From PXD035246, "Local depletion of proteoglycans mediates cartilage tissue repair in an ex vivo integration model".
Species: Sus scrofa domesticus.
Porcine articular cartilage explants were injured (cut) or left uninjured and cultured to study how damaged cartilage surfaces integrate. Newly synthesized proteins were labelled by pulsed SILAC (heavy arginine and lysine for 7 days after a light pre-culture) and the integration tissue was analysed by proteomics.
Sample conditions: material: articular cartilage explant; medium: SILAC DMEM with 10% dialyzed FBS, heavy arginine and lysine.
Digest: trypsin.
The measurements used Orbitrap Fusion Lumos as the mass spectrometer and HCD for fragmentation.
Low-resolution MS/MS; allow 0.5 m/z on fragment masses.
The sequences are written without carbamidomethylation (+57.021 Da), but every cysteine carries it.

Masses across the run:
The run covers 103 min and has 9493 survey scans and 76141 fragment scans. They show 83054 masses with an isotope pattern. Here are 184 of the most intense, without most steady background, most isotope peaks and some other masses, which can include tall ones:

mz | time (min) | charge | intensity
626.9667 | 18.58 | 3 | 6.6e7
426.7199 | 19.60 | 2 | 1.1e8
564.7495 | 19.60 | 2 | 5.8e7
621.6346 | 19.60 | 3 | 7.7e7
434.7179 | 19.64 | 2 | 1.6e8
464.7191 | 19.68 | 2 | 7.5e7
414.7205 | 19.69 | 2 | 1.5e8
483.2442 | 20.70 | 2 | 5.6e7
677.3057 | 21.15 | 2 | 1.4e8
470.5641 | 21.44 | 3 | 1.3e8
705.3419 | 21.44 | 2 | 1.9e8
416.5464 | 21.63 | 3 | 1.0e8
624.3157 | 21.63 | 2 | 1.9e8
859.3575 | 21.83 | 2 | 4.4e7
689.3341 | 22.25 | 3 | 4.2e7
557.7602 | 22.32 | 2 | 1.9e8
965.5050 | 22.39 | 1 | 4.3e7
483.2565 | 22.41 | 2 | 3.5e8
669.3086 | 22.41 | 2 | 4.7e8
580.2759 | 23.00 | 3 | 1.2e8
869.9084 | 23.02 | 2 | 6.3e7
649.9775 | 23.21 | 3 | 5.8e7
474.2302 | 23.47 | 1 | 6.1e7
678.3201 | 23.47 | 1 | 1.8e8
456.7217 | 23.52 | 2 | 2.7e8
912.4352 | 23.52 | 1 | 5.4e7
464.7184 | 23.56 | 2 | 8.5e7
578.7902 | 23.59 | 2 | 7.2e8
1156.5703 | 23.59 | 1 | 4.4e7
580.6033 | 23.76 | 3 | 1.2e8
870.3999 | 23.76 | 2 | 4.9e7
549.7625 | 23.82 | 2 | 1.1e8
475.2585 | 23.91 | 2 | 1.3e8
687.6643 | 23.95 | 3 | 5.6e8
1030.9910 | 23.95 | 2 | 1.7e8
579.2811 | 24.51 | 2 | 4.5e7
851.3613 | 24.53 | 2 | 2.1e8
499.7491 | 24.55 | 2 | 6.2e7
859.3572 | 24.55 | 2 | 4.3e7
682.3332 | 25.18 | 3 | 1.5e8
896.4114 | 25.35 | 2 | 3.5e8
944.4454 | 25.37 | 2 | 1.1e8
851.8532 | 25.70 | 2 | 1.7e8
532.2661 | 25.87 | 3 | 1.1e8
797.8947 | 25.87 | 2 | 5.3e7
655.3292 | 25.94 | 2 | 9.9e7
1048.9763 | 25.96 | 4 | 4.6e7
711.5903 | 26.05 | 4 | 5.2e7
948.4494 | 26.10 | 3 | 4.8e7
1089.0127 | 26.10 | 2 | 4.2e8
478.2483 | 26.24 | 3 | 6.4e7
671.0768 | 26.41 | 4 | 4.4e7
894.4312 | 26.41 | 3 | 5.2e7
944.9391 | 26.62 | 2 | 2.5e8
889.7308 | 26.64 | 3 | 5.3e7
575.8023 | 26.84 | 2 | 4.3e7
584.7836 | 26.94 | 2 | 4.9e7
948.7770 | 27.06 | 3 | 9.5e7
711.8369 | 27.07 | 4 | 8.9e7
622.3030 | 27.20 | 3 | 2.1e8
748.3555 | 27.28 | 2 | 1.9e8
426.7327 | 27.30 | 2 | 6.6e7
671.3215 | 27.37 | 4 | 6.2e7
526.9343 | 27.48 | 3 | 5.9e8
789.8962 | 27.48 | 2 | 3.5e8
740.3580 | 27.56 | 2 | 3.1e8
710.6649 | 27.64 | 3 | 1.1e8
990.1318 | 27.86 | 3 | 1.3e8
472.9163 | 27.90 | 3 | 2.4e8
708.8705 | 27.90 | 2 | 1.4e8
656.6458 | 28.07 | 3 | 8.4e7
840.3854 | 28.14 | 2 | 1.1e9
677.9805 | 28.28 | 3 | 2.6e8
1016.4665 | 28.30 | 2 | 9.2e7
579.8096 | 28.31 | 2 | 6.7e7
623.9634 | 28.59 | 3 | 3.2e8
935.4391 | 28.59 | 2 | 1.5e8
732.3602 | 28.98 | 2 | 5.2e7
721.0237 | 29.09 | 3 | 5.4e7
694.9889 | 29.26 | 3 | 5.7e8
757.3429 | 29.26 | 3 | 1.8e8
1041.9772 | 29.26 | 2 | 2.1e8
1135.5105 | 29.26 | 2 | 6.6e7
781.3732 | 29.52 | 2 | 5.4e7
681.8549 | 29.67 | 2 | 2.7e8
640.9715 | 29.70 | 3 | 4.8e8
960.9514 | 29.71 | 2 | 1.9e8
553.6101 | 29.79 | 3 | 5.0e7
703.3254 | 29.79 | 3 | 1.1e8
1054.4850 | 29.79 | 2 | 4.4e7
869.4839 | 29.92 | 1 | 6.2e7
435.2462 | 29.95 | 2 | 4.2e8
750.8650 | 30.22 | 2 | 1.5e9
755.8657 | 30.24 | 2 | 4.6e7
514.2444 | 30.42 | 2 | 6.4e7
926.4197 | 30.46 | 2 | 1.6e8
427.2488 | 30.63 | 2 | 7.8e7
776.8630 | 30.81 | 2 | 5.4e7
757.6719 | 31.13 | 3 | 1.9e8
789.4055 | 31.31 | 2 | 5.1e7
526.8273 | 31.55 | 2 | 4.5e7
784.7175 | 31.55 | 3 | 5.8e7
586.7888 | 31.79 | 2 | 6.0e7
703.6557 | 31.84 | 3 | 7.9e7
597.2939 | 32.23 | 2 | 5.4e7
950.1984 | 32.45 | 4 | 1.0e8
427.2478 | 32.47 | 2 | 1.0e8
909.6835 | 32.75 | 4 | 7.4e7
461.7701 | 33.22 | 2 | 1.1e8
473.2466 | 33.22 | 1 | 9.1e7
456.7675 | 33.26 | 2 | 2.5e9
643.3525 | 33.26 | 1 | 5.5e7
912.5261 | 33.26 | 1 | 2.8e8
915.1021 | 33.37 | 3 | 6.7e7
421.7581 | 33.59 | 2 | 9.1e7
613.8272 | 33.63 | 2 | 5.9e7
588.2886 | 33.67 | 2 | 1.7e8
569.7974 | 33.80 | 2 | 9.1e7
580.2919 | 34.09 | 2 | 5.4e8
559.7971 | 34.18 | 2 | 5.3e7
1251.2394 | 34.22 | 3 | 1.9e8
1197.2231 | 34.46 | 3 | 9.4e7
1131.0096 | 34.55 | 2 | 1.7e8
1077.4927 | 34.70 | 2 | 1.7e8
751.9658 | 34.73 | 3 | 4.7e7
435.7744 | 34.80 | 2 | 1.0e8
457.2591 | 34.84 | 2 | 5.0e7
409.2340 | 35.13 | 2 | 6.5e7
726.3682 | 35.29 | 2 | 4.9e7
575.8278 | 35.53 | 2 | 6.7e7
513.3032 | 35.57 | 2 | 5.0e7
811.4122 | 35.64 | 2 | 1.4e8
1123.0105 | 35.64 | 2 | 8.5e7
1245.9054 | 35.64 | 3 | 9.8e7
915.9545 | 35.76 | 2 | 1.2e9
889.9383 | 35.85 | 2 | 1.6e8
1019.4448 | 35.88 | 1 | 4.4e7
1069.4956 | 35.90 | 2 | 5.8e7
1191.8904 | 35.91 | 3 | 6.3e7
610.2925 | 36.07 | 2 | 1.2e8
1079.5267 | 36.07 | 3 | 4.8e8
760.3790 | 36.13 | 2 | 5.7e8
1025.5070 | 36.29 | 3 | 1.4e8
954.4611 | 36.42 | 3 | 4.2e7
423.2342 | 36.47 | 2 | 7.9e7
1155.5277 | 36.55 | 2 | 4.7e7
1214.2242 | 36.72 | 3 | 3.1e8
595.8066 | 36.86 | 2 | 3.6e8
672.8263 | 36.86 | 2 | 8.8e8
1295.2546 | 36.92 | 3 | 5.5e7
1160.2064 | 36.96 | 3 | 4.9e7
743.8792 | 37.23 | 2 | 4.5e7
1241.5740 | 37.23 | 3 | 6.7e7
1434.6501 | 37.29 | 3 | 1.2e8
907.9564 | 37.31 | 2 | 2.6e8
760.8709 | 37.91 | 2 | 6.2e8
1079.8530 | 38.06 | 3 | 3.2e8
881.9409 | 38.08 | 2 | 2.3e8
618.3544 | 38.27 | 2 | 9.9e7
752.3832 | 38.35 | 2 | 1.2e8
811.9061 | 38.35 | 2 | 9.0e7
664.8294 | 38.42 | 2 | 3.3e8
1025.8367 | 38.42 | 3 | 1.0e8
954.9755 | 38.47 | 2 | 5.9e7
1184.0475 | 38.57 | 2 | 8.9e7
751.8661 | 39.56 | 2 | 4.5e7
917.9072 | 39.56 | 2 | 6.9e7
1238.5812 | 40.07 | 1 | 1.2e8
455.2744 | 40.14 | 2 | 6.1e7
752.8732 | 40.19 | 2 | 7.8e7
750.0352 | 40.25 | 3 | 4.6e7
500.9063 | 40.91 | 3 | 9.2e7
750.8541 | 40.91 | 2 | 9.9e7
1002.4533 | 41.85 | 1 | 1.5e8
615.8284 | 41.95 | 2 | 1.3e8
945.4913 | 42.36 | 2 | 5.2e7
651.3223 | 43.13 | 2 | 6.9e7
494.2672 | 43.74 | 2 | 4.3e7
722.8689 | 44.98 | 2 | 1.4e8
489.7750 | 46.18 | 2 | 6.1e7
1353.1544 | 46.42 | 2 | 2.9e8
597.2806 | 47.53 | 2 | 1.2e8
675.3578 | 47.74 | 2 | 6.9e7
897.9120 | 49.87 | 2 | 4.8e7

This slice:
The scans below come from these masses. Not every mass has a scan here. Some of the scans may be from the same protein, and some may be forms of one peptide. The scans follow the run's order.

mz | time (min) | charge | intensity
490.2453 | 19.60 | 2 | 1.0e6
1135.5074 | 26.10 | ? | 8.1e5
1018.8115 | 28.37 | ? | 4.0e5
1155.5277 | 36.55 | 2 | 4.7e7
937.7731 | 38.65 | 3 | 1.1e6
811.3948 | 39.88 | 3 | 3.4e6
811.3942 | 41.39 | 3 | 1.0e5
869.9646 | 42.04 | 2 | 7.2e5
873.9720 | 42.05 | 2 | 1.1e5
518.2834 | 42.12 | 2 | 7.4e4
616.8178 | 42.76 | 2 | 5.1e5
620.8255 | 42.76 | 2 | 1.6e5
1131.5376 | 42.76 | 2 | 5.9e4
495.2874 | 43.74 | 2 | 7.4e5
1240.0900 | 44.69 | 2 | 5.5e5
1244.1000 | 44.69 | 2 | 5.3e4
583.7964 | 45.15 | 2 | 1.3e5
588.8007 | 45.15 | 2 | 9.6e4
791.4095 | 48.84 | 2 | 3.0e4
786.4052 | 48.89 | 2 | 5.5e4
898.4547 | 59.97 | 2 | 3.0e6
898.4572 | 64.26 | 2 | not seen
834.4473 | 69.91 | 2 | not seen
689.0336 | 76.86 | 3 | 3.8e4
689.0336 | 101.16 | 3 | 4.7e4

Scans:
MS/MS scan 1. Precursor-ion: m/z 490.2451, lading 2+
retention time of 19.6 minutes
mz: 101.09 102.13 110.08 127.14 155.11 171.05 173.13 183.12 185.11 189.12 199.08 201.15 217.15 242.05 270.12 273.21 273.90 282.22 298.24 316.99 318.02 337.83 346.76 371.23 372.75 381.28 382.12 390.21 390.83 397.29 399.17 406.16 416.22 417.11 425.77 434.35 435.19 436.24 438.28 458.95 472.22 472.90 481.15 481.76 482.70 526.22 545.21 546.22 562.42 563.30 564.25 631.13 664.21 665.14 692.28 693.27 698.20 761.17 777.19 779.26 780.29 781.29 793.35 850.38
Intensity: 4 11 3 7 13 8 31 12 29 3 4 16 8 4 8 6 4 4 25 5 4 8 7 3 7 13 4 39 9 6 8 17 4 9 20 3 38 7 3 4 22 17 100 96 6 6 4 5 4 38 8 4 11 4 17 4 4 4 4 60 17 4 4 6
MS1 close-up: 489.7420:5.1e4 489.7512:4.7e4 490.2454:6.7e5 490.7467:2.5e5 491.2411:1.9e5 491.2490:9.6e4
Proposed peptide: EASEQHIR(+10.01), probability 99%
Assignments: y1 185.11, y2 298.24, y3 435.19, y4 563.30, y4^2 282.22, y5 692.28, y5^2 346.76, y6 779.26, y6^2 390.21, y7 850.38, y7^2 425.77, b2 201.15, b4 417.11, b5 545.21, y4-NH3 546.22, y5-H2O^2 337.83, y6-H2O^2 381.28, b2-H2O 183.12, b3-H2O 270.12, b4-H2O 399.17, b6-H2O 664.21, a1 102.13, a2 173.13, precursor-H2O^2 481.15, Imm-H 110.08, y3+i 436.24, y4+i 564.25, y5+i 693.27, y6+i 780.29

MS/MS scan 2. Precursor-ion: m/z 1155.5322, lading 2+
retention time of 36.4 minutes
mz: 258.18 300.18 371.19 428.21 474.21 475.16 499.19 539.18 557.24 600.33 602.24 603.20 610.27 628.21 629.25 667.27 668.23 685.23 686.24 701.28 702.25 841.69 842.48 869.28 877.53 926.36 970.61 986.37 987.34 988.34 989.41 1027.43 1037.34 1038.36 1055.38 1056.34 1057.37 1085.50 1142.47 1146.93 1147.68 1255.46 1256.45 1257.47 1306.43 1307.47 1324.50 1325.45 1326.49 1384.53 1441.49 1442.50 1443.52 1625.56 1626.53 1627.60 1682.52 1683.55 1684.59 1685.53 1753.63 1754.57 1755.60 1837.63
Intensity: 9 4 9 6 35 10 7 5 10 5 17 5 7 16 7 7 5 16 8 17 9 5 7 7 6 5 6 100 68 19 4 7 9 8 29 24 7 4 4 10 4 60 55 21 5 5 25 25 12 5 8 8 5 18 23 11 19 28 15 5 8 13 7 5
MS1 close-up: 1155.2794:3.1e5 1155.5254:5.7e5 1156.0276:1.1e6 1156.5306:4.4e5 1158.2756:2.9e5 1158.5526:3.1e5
Proposed peptide: AGELGEAGPSGEP(+15.99)GVP(+15.99)GDVGAP(+15.99)GER, probability 75%
Assignments: y4 474.21, y6 602.24, y7 701.28, y10 986.37, y11 1085.50, y12 1142.47, y13 1255.46, y14 1384.53, y15 1441.49, y17 1625.56, y18 1682.52, y19 1753.63, y19^2 877.53, y21^2 970.61, b3 258.18, b4 371.19, b5 428.21, b6 557.24, b7 628.21, b8 685.23, b10 869.28, b11 926.36, b12 1055.38, b15 1324.50, b6-H2O 539.18, b7-H2O 610.27, b8-H2O 667.27, b12-H2O 1037.34, b15-H2O 1306.43, a7 600.33, y4+i 475.16, y6+i 603.20, b7+i 629.25, b8+i 686.24, y7+i 702.25, y10+i 987.34, b12+i 1056.34, y13+i 1256.45, b15-H2O+i 1307.47, b15+i 1325.45, y15+i 1442.50, y17+i 1626.53

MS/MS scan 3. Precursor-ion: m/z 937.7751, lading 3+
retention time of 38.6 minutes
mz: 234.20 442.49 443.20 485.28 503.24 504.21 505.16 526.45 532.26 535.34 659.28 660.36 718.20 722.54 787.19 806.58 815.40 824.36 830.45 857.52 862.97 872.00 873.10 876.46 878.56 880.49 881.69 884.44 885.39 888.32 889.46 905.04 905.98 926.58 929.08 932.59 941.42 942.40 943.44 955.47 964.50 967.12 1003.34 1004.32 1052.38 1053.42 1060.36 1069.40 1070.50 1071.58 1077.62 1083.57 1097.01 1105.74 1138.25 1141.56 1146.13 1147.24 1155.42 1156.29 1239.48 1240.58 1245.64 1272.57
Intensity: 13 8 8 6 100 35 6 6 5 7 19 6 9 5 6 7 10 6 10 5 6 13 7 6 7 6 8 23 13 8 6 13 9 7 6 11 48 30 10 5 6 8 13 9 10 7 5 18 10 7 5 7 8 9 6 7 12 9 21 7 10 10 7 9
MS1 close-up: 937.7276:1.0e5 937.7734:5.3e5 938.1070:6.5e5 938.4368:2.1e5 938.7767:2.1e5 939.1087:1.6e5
Proposed peptide: unassigned

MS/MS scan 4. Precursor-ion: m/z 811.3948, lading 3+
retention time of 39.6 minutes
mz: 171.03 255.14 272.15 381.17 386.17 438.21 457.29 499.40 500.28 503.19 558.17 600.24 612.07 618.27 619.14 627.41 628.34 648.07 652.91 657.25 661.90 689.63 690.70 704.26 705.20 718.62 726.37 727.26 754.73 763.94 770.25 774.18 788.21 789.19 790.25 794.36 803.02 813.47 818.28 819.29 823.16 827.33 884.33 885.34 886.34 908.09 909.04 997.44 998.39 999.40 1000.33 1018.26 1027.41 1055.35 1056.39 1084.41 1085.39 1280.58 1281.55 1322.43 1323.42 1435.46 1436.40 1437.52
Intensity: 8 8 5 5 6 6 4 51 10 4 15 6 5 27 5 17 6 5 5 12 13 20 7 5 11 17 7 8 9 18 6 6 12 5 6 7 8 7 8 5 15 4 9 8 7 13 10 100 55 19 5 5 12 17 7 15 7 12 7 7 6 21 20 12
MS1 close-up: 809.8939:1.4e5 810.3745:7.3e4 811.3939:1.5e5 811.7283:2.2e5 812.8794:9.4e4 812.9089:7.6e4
Proposed peptide: no peptide assigned

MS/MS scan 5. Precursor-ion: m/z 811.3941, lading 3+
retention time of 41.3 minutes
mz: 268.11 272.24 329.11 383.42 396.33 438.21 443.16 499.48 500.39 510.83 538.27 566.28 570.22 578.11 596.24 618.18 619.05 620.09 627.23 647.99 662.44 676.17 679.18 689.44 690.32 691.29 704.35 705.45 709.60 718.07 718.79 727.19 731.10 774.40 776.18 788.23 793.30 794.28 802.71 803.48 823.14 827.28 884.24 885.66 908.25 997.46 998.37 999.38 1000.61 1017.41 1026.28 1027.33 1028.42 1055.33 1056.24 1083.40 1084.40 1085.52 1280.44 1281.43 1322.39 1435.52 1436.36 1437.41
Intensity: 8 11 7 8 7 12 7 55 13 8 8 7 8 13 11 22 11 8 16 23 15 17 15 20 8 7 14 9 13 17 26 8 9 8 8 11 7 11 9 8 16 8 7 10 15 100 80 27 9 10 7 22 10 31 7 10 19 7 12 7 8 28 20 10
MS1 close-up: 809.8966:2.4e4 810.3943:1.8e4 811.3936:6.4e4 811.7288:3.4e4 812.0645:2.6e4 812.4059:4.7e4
Proposed peptide: unidentified

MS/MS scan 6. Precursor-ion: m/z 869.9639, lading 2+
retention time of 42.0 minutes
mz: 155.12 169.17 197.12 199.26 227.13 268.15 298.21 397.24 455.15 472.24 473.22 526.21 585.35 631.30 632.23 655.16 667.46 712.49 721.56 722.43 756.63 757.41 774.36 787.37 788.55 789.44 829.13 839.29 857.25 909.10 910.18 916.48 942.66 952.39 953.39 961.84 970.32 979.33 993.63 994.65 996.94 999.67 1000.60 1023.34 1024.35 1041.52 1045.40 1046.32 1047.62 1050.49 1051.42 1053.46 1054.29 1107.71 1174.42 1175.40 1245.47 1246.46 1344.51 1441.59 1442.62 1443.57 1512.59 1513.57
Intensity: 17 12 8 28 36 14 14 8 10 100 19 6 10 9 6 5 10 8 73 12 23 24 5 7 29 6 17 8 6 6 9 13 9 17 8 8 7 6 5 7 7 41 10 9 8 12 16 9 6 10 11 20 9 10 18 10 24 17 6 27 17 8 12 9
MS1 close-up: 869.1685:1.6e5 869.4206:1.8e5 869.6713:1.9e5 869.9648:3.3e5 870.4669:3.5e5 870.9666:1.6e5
Proposed peptide: LIAPVAEEETTIPNNK, probability 99%
Assignments: y4 472.24, y5 585.35, y7 787.37, y8 916.48, y9 1045.40, y10 1174.42, y11 1245.47, y12 1344.51, y13 1441.59, y13^2 721.56, y14 1512.59, b2 227.13, b3 298.21, b9 952.39, b10 1053.46, y4-NH3 455.15, y13-H2O^2 712.49, y4+i 473.22, b9+i 953.39, y9+i 1046.32, b10+i 1054.29, y10+i 1175.40, y11+i 1246.46, y13+i 1442.62, y14+i 1513.57

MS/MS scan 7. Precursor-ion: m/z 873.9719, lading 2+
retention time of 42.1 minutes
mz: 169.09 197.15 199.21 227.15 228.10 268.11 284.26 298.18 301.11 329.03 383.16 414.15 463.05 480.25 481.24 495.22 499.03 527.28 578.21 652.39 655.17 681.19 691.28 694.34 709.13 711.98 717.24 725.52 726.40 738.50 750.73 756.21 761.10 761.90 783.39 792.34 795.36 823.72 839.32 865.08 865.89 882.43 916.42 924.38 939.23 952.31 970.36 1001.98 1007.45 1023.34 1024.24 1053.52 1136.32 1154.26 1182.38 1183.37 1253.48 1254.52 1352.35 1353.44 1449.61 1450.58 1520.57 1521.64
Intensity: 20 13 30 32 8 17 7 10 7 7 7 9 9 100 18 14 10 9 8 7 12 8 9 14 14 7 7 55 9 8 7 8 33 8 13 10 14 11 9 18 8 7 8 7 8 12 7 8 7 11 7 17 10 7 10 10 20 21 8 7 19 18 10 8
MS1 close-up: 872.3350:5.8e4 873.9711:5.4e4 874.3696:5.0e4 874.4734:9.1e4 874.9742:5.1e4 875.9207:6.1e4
Compared with scan 6, this peptide measures about 8.02 Da heavier. The peaks in common include that scan's b2, b3 and b9. Shifted by that mass: that scan's y4 to 480.25, y7 to 795.36, y10 to 1182.38, y11 to 1253.48, y13 to 1449.61.
Proposed peptide: LIAPVAEEETTIPNNK(+8.01), probability 99%
Assignments: y3 383.16, y4 480.25, y7 795.36, y9^2 527.28, y10 1182.38, y11 1253.48, y13 1449.61, y13^2 725.52, y14 1520.57, y14^2 761.10, b2 227.15, b3 298.18, b9 952.31, a2 199.21, y6 or b7 694.34, y9 or b10 1053.52, precursor-H2O^2 865.08, y4+i 481.24, y13+i 1450.58, y14+i 1521.64

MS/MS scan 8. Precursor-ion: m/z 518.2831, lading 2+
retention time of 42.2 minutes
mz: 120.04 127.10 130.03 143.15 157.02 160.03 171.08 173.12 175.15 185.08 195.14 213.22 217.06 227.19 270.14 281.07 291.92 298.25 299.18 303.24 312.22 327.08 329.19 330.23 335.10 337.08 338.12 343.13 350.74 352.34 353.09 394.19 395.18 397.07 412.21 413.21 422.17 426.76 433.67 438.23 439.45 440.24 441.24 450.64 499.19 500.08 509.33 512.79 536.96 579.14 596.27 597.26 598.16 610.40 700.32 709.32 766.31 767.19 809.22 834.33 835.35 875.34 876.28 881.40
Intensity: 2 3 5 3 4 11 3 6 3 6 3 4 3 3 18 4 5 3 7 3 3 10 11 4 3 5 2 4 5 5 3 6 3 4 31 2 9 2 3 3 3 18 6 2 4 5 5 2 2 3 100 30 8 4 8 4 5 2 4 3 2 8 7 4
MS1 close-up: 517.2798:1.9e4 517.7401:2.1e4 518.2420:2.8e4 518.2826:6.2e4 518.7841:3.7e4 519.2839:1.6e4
Proposed peptide: GPDGLPGLPGR, probability 99%
Assignments: y1 175.15, y3 329.19, y5 499.19, y6 596.27, y7 709.32, y9 881.40, b3 270.14, b4 327.08, b5 440.24, b5-H2O 422.17, a2 127.10, a5 412.21, y6+i 597.26

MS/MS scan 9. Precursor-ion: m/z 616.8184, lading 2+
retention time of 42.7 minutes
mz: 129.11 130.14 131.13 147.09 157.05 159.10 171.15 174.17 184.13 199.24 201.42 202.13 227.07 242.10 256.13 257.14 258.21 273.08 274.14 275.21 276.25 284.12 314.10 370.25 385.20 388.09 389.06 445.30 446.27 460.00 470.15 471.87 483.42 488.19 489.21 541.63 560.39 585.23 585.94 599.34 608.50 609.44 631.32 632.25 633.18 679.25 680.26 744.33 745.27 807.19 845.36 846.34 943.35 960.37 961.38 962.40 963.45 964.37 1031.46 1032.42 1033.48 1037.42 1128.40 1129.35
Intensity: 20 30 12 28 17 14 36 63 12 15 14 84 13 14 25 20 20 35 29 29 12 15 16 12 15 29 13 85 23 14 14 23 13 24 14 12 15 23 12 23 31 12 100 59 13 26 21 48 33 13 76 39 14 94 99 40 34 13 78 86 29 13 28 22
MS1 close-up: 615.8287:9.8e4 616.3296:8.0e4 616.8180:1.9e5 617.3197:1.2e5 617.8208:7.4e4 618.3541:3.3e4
Proposed peptide: NSADTLWGIQK, probability 99%
Assignments: y1 147.09, y2 275.21, y4 445.30, y5 631.32, y6 744.33, y8 960.37, y9 1031.46, b2 202.13, b3 273.08, y1-H2O 129.11, y1-NH3 130.14, b2-H2O 184.13, b3-NH3 256.13, b6-NH3 585.23, a2 174.17, y3-H2O or b4-H2O 370.25, b4 or y3 388.09, y7 or b8 845.36, Imm-W 159.10, y4+i 446.27

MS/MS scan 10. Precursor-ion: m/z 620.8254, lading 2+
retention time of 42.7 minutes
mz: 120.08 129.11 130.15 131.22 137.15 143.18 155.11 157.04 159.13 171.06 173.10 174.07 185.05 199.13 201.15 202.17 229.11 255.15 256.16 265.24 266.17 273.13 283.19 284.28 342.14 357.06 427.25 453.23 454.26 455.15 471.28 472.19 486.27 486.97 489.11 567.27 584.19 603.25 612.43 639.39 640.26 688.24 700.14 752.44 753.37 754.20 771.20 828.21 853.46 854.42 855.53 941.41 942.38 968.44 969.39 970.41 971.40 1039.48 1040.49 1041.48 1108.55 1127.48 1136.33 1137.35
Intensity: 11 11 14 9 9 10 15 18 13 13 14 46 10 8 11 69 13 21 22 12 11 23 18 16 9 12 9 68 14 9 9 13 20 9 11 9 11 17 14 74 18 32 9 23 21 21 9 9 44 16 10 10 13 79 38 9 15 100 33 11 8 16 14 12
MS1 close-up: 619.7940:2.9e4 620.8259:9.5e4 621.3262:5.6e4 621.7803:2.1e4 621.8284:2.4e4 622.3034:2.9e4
Relative to scan 9, the neutral mass is about 8.01 Da heavier. The peaks in common include scan 9's b2 and b3. Shifted by that mass: scan 9's y1 to 155.11, y2 to 283.19, y4 to 453.23, y5 to 639.39, y6 to 752.44.
Proposed peptide: NSADTLWGIQK(+8.01), probability 99%
Assignments: y1 155.11, y2 283.19, y4 453.23, y5 639.39, y6 752.44, y7 853.46, y7^2 427.25, y8 968.44, y9 1039.48, b2 202.17, b3 273.13, b5 489.11, y1-H2O 137.15, y2-H2O 265.24, y10-H2O 1108.55, b2-NH3 185.05, b3-H2O 255.15, b3-NH3 256.16, b5-NH3 472.19, b6-H2O 584.19, b9-NH3 941.41, a2 174.07, Imm-W 159.13, y4+i 454.26, y5+i 640.26, y7+i 854.42, y8+i 969.39, y9+i 1040.49

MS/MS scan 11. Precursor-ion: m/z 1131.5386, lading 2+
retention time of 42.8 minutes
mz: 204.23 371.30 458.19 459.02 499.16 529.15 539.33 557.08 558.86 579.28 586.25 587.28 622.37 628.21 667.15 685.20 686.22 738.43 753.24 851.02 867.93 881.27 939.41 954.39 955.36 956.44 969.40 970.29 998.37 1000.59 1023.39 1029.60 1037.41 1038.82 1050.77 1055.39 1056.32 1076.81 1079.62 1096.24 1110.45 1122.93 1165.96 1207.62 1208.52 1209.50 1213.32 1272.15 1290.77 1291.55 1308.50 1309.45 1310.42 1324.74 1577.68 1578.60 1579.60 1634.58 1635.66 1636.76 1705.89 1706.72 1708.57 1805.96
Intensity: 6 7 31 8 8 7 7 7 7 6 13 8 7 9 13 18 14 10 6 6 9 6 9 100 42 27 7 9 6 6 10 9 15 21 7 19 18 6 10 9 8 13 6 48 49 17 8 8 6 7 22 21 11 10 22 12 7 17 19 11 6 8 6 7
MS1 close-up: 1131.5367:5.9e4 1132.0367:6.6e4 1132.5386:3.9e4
Proposed peptide: AGELGEAGPSGEPGVPGDVGAPGER, probability 99%
Assignments: y4 458.19, y6 586.25, y10 954.39, y12 1110.45, y13 1207.62, y18 1634.58, y19 1705.89, y24^2 1096.24, b4 371.30, b6 557.08, b7 628.21, b12 1055.39, b14 1209.50, b15 1308.50, b6-H2O 539.33, b8-H2O 667.15, b12-H2O 1037.41, b15-NH3 1291.55, b8 or y7 685.20, y17 or b18 1577.68, y4+i 459.02, y10+i 955.36, b15+i 1309.45, y18+i 1635.66, y19+i 1706.72

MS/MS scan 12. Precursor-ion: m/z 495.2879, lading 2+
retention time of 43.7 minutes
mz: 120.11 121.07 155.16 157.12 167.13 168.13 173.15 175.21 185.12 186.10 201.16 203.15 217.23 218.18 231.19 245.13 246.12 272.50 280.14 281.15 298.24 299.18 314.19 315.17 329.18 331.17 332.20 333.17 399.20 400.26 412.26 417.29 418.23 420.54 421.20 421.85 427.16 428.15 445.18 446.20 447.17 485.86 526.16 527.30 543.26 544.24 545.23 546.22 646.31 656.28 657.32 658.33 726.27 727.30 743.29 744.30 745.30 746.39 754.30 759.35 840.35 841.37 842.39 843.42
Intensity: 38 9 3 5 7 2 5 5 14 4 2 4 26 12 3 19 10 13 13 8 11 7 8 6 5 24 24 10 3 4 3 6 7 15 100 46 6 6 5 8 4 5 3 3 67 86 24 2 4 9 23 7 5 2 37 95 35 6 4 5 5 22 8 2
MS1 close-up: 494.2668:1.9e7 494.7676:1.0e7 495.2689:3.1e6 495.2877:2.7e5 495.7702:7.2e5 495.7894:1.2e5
Proposed peptide: R(+10.01)R(+10.01)PDLFR(+10.01), probability 90%
Assignments: y1 185.12, y2 332.20, y3 445.18, y5 657.32, y5^2 329.18, b2 333.17, b5 658.33, y1-H2O 167.13, y2-H2O 314.19, y3-H2O 427.16, y3-NH3 428.15, y4-NH3 543.26, b3-H2O 412.26, Imm-F 120.11

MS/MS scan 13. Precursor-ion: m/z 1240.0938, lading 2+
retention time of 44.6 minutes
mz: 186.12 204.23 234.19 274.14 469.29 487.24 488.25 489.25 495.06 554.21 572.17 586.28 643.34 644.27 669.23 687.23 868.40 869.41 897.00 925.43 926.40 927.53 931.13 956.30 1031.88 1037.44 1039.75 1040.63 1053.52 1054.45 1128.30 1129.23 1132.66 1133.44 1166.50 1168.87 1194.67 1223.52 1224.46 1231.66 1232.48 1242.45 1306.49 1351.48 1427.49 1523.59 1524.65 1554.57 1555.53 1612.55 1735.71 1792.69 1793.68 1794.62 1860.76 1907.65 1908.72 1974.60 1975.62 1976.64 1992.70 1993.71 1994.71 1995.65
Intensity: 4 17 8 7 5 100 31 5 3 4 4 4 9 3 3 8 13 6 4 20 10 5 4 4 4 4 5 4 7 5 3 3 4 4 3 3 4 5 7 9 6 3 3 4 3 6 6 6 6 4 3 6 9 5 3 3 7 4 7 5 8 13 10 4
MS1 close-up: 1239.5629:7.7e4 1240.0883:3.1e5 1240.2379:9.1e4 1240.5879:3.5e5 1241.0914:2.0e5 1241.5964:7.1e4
Proposed peptide: GSAGEGLDGPDGDQGLQGPQGVPGVSK, probability 99%
Assignments: y2 234.19, y5 487.24, y6 586.28, y7 643.34, y9 868.40, y10 925.43, y11 1053.52, y12 1166.50, y13 1223.52, y16 1523.59, y18 1735.71, y19 1792.69, y19^2 897.00, y24^2 1132.66, b7 572.17, b8 687.23, b11 956.30, b13 1128.30, b17 1554.57, b22 1992.70, y5-H2O 469.29, b7-H2O 554.21, b8-H2O 669.23, y5+i 488.25, y7+i 644.27, y9+i 869.41, y10+i 926.40, y11+i 1054.45, y16+i 1524.65, b17+i 1555.53, y19+i 1793.68

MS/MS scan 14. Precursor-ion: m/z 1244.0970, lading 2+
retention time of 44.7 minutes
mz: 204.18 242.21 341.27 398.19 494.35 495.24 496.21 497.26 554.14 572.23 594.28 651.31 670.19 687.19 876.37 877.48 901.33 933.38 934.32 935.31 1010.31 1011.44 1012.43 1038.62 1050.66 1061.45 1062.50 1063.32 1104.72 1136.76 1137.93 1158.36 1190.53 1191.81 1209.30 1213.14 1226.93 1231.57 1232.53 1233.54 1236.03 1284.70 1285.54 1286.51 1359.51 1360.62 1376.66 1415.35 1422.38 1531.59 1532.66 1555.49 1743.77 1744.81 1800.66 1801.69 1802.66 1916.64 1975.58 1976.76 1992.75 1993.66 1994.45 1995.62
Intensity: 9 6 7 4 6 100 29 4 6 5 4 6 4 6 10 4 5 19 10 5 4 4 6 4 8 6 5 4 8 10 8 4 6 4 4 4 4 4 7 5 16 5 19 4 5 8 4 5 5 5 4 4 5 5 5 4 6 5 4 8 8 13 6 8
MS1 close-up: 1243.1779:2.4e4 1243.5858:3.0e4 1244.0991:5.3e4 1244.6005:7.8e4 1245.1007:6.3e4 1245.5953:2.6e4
Compared with scan 13, this peptide measures about 8.01 Da heavier. The peaks in common include that scan's b7, b8 and b22. Shifted by that mass: scan 13's y2 to 242.21, y5 to 495.24, y6 to 594.28, y7 to 651.31, y9 to 876.37.
Proposed peptide: GSAGEGLDGPDGDQGLQGPQGVPGVSK(+8.01), probability 99%
Assignments: y2 242.21, y3 341.27, y4 398.19, y5 495.24, y6 594.28, y7 651.31, y9 876.37, y10 933.38, y11 1061.45, y13 1231.57, y14 1359.51, y16 1531.59, y18 1743.77, y19 1800.66, y24^2 1136.76, b7 572.23, b8 687.19, b22 1992.75, b7-H2O 554.14, a15 1285.54, precursor-NH3^2 1236.03, y5+i 496.21, y9+i 877.48, y10+i 934.32, y16+i 1532.66, y18+i 1744.81, y19+i 1801.69

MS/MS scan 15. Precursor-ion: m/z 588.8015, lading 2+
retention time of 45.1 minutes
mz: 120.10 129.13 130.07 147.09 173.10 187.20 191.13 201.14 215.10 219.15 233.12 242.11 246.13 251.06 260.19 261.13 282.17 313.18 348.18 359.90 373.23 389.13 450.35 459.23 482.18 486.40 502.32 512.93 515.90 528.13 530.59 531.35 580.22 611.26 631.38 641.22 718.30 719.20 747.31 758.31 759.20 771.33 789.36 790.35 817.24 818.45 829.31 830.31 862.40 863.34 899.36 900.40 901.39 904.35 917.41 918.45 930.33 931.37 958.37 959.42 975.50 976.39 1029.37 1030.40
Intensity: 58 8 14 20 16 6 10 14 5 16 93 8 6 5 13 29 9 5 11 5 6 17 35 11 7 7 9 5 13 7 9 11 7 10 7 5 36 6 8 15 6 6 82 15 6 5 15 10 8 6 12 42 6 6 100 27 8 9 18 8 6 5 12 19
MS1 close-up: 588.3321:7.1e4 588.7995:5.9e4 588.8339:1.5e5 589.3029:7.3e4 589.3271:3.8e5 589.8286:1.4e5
Proposed peptide: FAEAFESIPR(+10.01), probability 85%
Assignments: y2 282.17, y4 482.18, y5 611.26, y6 758.31, y7 829.31, y8 958.37, y9 1029.37, b2 219.15, b3 348.18, a2 191.13, y6+i 759.20, y7+i 830.31, y8+i 959.42

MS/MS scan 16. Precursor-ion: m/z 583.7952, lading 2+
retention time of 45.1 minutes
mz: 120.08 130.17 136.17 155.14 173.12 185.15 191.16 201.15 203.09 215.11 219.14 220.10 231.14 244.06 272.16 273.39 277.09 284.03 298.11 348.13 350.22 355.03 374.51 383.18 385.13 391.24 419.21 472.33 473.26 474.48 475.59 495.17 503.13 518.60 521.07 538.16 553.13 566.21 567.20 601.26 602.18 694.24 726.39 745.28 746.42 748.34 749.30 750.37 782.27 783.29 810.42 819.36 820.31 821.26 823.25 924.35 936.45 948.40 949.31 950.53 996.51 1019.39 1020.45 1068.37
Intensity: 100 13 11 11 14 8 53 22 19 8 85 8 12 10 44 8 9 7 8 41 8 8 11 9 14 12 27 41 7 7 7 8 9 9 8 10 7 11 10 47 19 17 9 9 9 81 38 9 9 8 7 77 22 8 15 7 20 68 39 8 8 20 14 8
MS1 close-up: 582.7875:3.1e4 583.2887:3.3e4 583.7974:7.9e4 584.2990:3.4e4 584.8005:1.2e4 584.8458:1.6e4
Compared with scan 15, the neutral mass is about 10.01 Da lighter. Shared peaks include that scan's b2 and b3. Shifted by that mass: scan 15's y2 to 272.16, y4 to 472.33, y5 to 601.26, y6 to 748.34, y7 to 819.36.
Proposed peptide: FAEAFESIPR, probability 99%
Assignments: y2 272.16, y3 385.13, y4 472.33, y5 601.26, y6 748.34, y7 819.36, y8 948.40, y9 1019.39, b2 219.14, b3 348.13, b4 419.21, b5 566.21, b7 782.27, a2 191.16, a5 538.16, y4+i 473.26, y5+i 602.18, y6+i 749.30, y7+i 820.31, y8+i 949.31, y9+i 1020.45

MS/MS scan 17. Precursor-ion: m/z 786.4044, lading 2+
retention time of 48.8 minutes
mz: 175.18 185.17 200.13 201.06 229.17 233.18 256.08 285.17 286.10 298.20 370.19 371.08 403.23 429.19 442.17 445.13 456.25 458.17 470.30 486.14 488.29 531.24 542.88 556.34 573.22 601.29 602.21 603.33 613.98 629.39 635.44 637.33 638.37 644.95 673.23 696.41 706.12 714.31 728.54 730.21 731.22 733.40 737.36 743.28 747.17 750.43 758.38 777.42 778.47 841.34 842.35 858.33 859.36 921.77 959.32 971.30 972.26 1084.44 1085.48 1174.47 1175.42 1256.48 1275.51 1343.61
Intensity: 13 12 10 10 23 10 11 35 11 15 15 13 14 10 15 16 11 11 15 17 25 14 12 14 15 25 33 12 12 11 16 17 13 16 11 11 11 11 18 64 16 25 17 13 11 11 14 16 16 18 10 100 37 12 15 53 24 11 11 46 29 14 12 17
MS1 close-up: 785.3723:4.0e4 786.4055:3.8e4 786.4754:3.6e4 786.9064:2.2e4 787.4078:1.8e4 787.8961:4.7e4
Proposed peptide: LDSGDLLQQAQEVR, probability 99%
Assignments: y1 175.18, y3 403.23, y4 531.24, y5 602.21, y6 730.21, y7 858.33, y8 971.30, y8^2 486.14, y9 1084.44, y9^2 542.88, y11 1256.48, y12 1343.61, b2 229.17, b5 488.29, b6 601.29, b7 714.31, y2-H2O 256.08, y7-NH3 841.34, b3-H2O 298.20, b7-H2O 696.41, a6 573.22, precursor-H2O^2 777.42, y5+i 603.33, y6+i 731.22, y7+i 859.36, y8+i 972.26

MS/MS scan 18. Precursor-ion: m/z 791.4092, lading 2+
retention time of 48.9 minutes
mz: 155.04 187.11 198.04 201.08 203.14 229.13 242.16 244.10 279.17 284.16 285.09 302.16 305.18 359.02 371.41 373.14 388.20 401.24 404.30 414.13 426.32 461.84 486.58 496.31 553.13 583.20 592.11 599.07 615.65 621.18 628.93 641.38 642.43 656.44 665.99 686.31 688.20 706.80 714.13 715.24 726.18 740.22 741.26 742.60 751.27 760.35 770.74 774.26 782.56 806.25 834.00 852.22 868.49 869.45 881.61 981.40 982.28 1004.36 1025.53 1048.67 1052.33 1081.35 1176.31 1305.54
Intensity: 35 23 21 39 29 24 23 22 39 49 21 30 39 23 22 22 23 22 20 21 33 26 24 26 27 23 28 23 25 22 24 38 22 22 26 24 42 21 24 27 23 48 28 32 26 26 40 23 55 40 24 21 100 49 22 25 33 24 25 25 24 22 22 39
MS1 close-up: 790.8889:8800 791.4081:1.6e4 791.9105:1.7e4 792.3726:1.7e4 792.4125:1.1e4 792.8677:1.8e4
Compared with scan 17, the neutral mass is about 10.01 Da heavier. The peaks in common include that scan's b2. Moved by the same mass: that scan's y6 to 740.22, y7 to 868.49, y8 to 981.40.
Proposed peptide: LDSGDLLQQAQEVR(+10.01), probability 65%
Assignments: y2 284.16, y6 740.22, y7 868.49, y8 981.40, b2 229.13, b4 373.14, b6-H2O 583.20, a2 201.08, precursor-H2O^2 782.56, y6+i 741.26, y7+i 869.45

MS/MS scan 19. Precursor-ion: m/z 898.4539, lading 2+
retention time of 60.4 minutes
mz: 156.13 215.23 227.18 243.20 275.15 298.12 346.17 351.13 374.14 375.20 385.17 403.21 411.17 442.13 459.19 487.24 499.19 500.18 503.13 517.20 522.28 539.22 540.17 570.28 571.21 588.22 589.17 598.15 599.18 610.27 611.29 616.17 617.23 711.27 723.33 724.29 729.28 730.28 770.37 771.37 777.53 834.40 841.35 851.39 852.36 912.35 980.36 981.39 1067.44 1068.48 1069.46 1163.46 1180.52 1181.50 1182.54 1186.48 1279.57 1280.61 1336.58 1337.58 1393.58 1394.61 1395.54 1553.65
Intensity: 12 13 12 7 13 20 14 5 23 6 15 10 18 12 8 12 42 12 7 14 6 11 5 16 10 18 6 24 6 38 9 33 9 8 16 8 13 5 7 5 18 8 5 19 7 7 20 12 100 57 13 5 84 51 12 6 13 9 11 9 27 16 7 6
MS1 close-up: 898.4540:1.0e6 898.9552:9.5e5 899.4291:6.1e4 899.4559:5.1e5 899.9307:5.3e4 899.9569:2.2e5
Proposed peptide: ELCGGVISEQIAQLAAH, probability 99%
Assignments: y1 156.13, y2 227.18, y3 298.12, y4 411.17, y5 539.22, y6 610.27, y7 723.33, y8 851.39, y9 980.36, y10 1067.44, y11 1180.52, y12 1279.57, y13 1336.58, y14 1393.58, y15 1553.65, y15^2 777.53, b2 243.20, b3 403.21, b5 517.20, b6 616.17, b7 729.28, b11 1186.48, y5-NH3 522.28, y8-NH3 834.40, y11-NH3 1163.46, b3-H2O 385.17, b4-H2O 442.13, b5-H2O 499.19, b6-H2O 598.15, b7-H2O 711.27, a6 588.22, b5-H2O+i 500.18, y6+i 611.29, b6+i 617.23, y7+i 724.29, b7+i 730.28, y8+i 852.36, y9+i 981.39, y10+i 1068.48, y11+i 1181.50, y12+i 1280.61, y13+i 1337.58, y14+i 1394.61

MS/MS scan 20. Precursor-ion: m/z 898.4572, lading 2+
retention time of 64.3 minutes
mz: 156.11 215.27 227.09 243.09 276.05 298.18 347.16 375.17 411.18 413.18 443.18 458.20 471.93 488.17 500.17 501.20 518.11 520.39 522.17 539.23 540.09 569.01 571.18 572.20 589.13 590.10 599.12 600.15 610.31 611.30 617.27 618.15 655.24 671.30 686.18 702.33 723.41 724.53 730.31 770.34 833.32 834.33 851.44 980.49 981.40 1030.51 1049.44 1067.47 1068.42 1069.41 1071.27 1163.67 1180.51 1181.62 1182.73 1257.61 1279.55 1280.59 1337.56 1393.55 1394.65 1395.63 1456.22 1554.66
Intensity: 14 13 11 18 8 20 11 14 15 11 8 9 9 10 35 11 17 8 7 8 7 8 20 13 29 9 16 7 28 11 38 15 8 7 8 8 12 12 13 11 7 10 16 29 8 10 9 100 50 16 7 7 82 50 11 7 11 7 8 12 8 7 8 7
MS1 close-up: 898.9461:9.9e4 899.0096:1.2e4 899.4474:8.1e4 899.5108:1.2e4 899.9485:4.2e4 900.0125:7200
Same precursor as scan 19, but 4 min later. The peaks in common include that scan's y5, y6, y7, y8, y9, y10, y11 and y12.
Proposed peptide: ELCGGVISEQIAQLAAH, probability 99%
Assignments: y1 156.11, y2 227.09, y3 298.18, y4 411.18, y5 539.23, y6 610.31, y7 723.41, y8 851.44, y9 980.49, y10 1067.47, y11 1180.51, y12 1279.55, b2 243.09, b12 1257.61, y5-NH3 522.17, y10-H2O 1049.44, y11-NH3 1163.67, b4-NH3 443.18, a3 375.17, y8-NH3 or y16^2 834.33, y6+i 611.30, y9+i 981.40, y10+i 1068.42, y11+i 1181.62, y12+i 1280.59

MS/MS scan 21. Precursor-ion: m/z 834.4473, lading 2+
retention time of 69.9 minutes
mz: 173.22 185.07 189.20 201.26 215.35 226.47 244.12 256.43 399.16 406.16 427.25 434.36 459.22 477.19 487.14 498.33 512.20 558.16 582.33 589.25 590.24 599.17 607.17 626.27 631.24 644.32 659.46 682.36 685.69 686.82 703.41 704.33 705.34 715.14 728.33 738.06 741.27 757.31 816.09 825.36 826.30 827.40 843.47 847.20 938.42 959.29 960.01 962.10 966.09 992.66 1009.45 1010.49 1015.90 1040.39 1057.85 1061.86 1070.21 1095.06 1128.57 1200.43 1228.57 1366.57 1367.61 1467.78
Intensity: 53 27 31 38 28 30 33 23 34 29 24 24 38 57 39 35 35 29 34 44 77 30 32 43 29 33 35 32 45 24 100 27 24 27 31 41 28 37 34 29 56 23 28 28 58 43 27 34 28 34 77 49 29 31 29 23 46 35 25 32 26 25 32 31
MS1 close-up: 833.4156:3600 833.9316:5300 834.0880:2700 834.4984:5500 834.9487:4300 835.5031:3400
Proposed peptide: SLTDELALVDVLEDK(+8.01), probability 99%
Assignments: y3 399.16, y4 512.20, y8 938.42, y9 1009.45, y11^2 626.27, y12 1366.57, y13 1467.78, b8 843.47, a6 631.24, a11 1128.57, y9+i 1010.49

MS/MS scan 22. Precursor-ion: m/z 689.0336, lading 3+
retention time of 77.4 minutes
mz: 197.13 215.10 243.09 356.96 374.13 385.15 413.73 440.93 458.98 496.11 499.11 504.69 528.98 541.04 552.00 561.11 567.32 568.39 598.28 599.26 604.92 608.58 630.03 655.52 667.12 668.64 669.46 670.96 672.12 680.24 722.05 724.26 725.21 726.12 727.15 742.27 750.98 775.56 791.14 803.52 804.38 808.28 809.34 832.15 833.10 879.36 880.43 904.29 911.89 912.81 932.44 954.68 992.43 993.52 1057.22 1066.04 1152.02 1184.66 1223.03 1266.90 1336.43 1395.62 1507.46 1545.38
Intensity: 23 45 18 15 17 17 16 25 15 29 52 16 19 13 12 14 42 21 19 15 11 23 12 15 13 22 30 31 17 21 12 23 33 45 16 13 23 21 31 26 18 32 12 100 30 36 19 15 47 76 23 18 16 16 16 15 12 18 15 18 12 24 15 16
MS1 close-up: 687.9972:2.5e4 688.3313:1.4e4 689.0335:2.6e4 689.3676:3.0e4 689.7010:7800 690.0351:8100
Relative to scan 20, this peptide measures about 269.18 Da heavier. Recurring here: scan 20's b2. Moved by the same mass: scan 20's y2 to 496.11 (y4 here), y3 to 567.32 (y5 here), y4 to 680.24 (y6 here), y5 to 808.28 (y7 here), y6 to 879.36 (y8 here).
Proposed peptide: ELCGGVISEQIAQLAAHLR, probability 99%
Assignments: y4 496.11, y5 567.32, y6 680.24, y7 808.28, y8 879.36, y9 992.43, y10^2 561.11, y10^3 374.13, y12^2 668.64, y13^2 725.21, y15^2 803.52, y16^2 832.15, y17^2 911.89, b2 243.09, b5-H2O 499.11, a2 215.10, y5+i 568.39, y7+i 809.34, y8+i 880.43

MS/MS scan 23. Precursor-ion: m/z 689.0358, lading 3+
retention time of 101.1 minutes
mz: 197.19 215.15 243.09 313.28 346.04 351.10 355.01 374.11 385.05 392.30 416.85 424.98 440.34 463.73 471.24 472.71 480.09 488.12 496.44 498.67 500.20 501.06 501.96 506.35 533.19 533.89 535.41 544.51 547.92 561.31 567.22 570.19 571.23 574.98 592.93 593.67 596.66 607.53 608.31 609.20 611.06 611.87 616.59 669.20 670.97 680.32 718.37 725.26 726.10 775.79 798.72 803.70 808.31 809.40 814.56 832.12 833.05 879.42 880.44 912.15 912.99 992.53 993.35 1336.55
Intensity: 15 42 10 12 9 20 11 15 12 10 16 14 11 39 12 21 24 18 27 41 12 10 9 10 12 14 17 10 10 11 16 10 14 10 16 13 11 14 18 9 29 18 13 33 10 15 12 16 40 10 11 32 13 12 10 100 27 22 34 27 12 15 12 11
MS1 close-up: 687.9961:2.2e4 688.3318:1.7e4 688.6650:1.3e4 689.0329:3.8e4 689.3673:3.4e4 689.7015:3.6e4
The same precursor as scan 22, but 24 min later. The peaks in common include scan 22's y6, y7, y8, y9, y13^2, y15^2, y16^2 and y17^2.
Proposed peptide: ELCGGVISEQIAQLAAHLR, probability 99%
Assignments: y5 567.22, y6 680.32, y7 808.31, y8 879.42, y9 992.53, y12 1336.55, y12^2 669.20, y13^2 725.26, y15^2 803.70, y16^2 832.12, y17^2 912.15, b2 243.09, b11^2 593.67, b3-H2O 385.05, b17-H2O^2 880.44, a2 215.15, y8^2 or y12-H2O^3 440.34, y9+i 993.35

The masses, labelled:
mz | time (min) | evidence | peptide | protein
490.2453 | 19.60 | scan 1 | EASEQHIR(+10.01) | COL9A3
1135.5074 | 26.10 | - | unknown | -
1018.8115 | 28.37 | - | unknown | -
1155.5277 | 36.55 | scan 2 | AGELGEAGPSGEP(+15.99)GVP(+15.99)GDVGAP(+15.99)GER (uncertain) | COL9A3, if the peptide is right
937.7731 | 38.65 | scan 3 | unknown | -
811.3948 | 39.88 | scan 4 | unknown | -
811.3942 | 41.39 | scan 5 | unknown | -
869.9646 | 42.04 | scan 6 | LIAPVAEEETTIPNNK | LDHB
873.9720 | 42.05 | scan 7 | LIAPVAEEETTIPNNK(+8.01) | LDHB
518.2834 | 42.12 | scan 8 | GPDGLPGLPGR | COL9A3
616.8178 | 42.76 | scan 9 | NSADTLWGIQK | LDHB
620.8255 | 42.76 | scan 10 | NSADTLWGIQK(+8.01) | LDHB
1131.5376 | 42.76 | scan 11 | AGELGEAGPSGEPGVPGDVGAPGER | COL9A3
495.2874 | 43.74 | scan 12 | R(+10.01)R(+10.01)PDLFR(+10.01) | HNRNPDL
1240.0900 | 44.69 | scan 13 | GSAGEGLDGPDGDQGLQGPQGVPGVSK | COL9A3
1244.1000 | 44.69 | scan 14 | GSAGEGLDGPDGDQGLQGPQGVPGVSK(+8.01) | COL9A3
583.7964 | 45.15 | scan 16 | FAEAFESIPR | T-complex protein 1 subunit theta (A0A480YFM9)
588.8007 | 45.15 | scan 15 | FAEAFESIPR(+10.01) | T-complex protein 1 subunit theta (A0A480YFM9)
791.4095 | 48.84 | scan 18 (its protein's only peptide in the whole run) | LDSGDLLQQAQEVR(+10.01) (uncertain) | NAPRT, if the peptide is right (rests on one peptide)
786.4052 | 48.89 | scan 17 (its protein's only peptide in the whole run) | LDSGDLLQQAQEVR | NAPRT (rests on one peptide)
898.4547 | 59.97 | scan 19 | ELCGGVISEQIAQLAAH | COL9A3
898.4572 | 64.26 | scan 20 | ELCGGVISEQIAQLAAH | COL9A3
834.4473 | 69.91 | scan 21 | SLTDELALVDVLEDK(+8.01) | LDHB
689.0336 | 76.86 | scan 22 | ELCGGVISEQIAQLAAHLR | COL9A3
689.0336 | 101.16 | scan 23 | ELCGGVISEQIAQLAAHLR | COL9A3

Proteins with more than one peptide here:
- Scans 1, 8, 11, 13, 14, 19, 20, 22 and 23: 6 peptides of Collagen type IX alpha 3 chain (COL9A3, A0A8D1N974). These scans cover residues 331-341, 354-378, 519-545 and 605-631 of its 684 residues. Scan 2 may belong here too.
- Scans 6, 7, 9, 10 and 21: 3 peptides of L-lactate dehydrogenase B chain (LDHB, P00336). These scans cover residues 8-23, 44-58 and 319-329 of its 334 residues.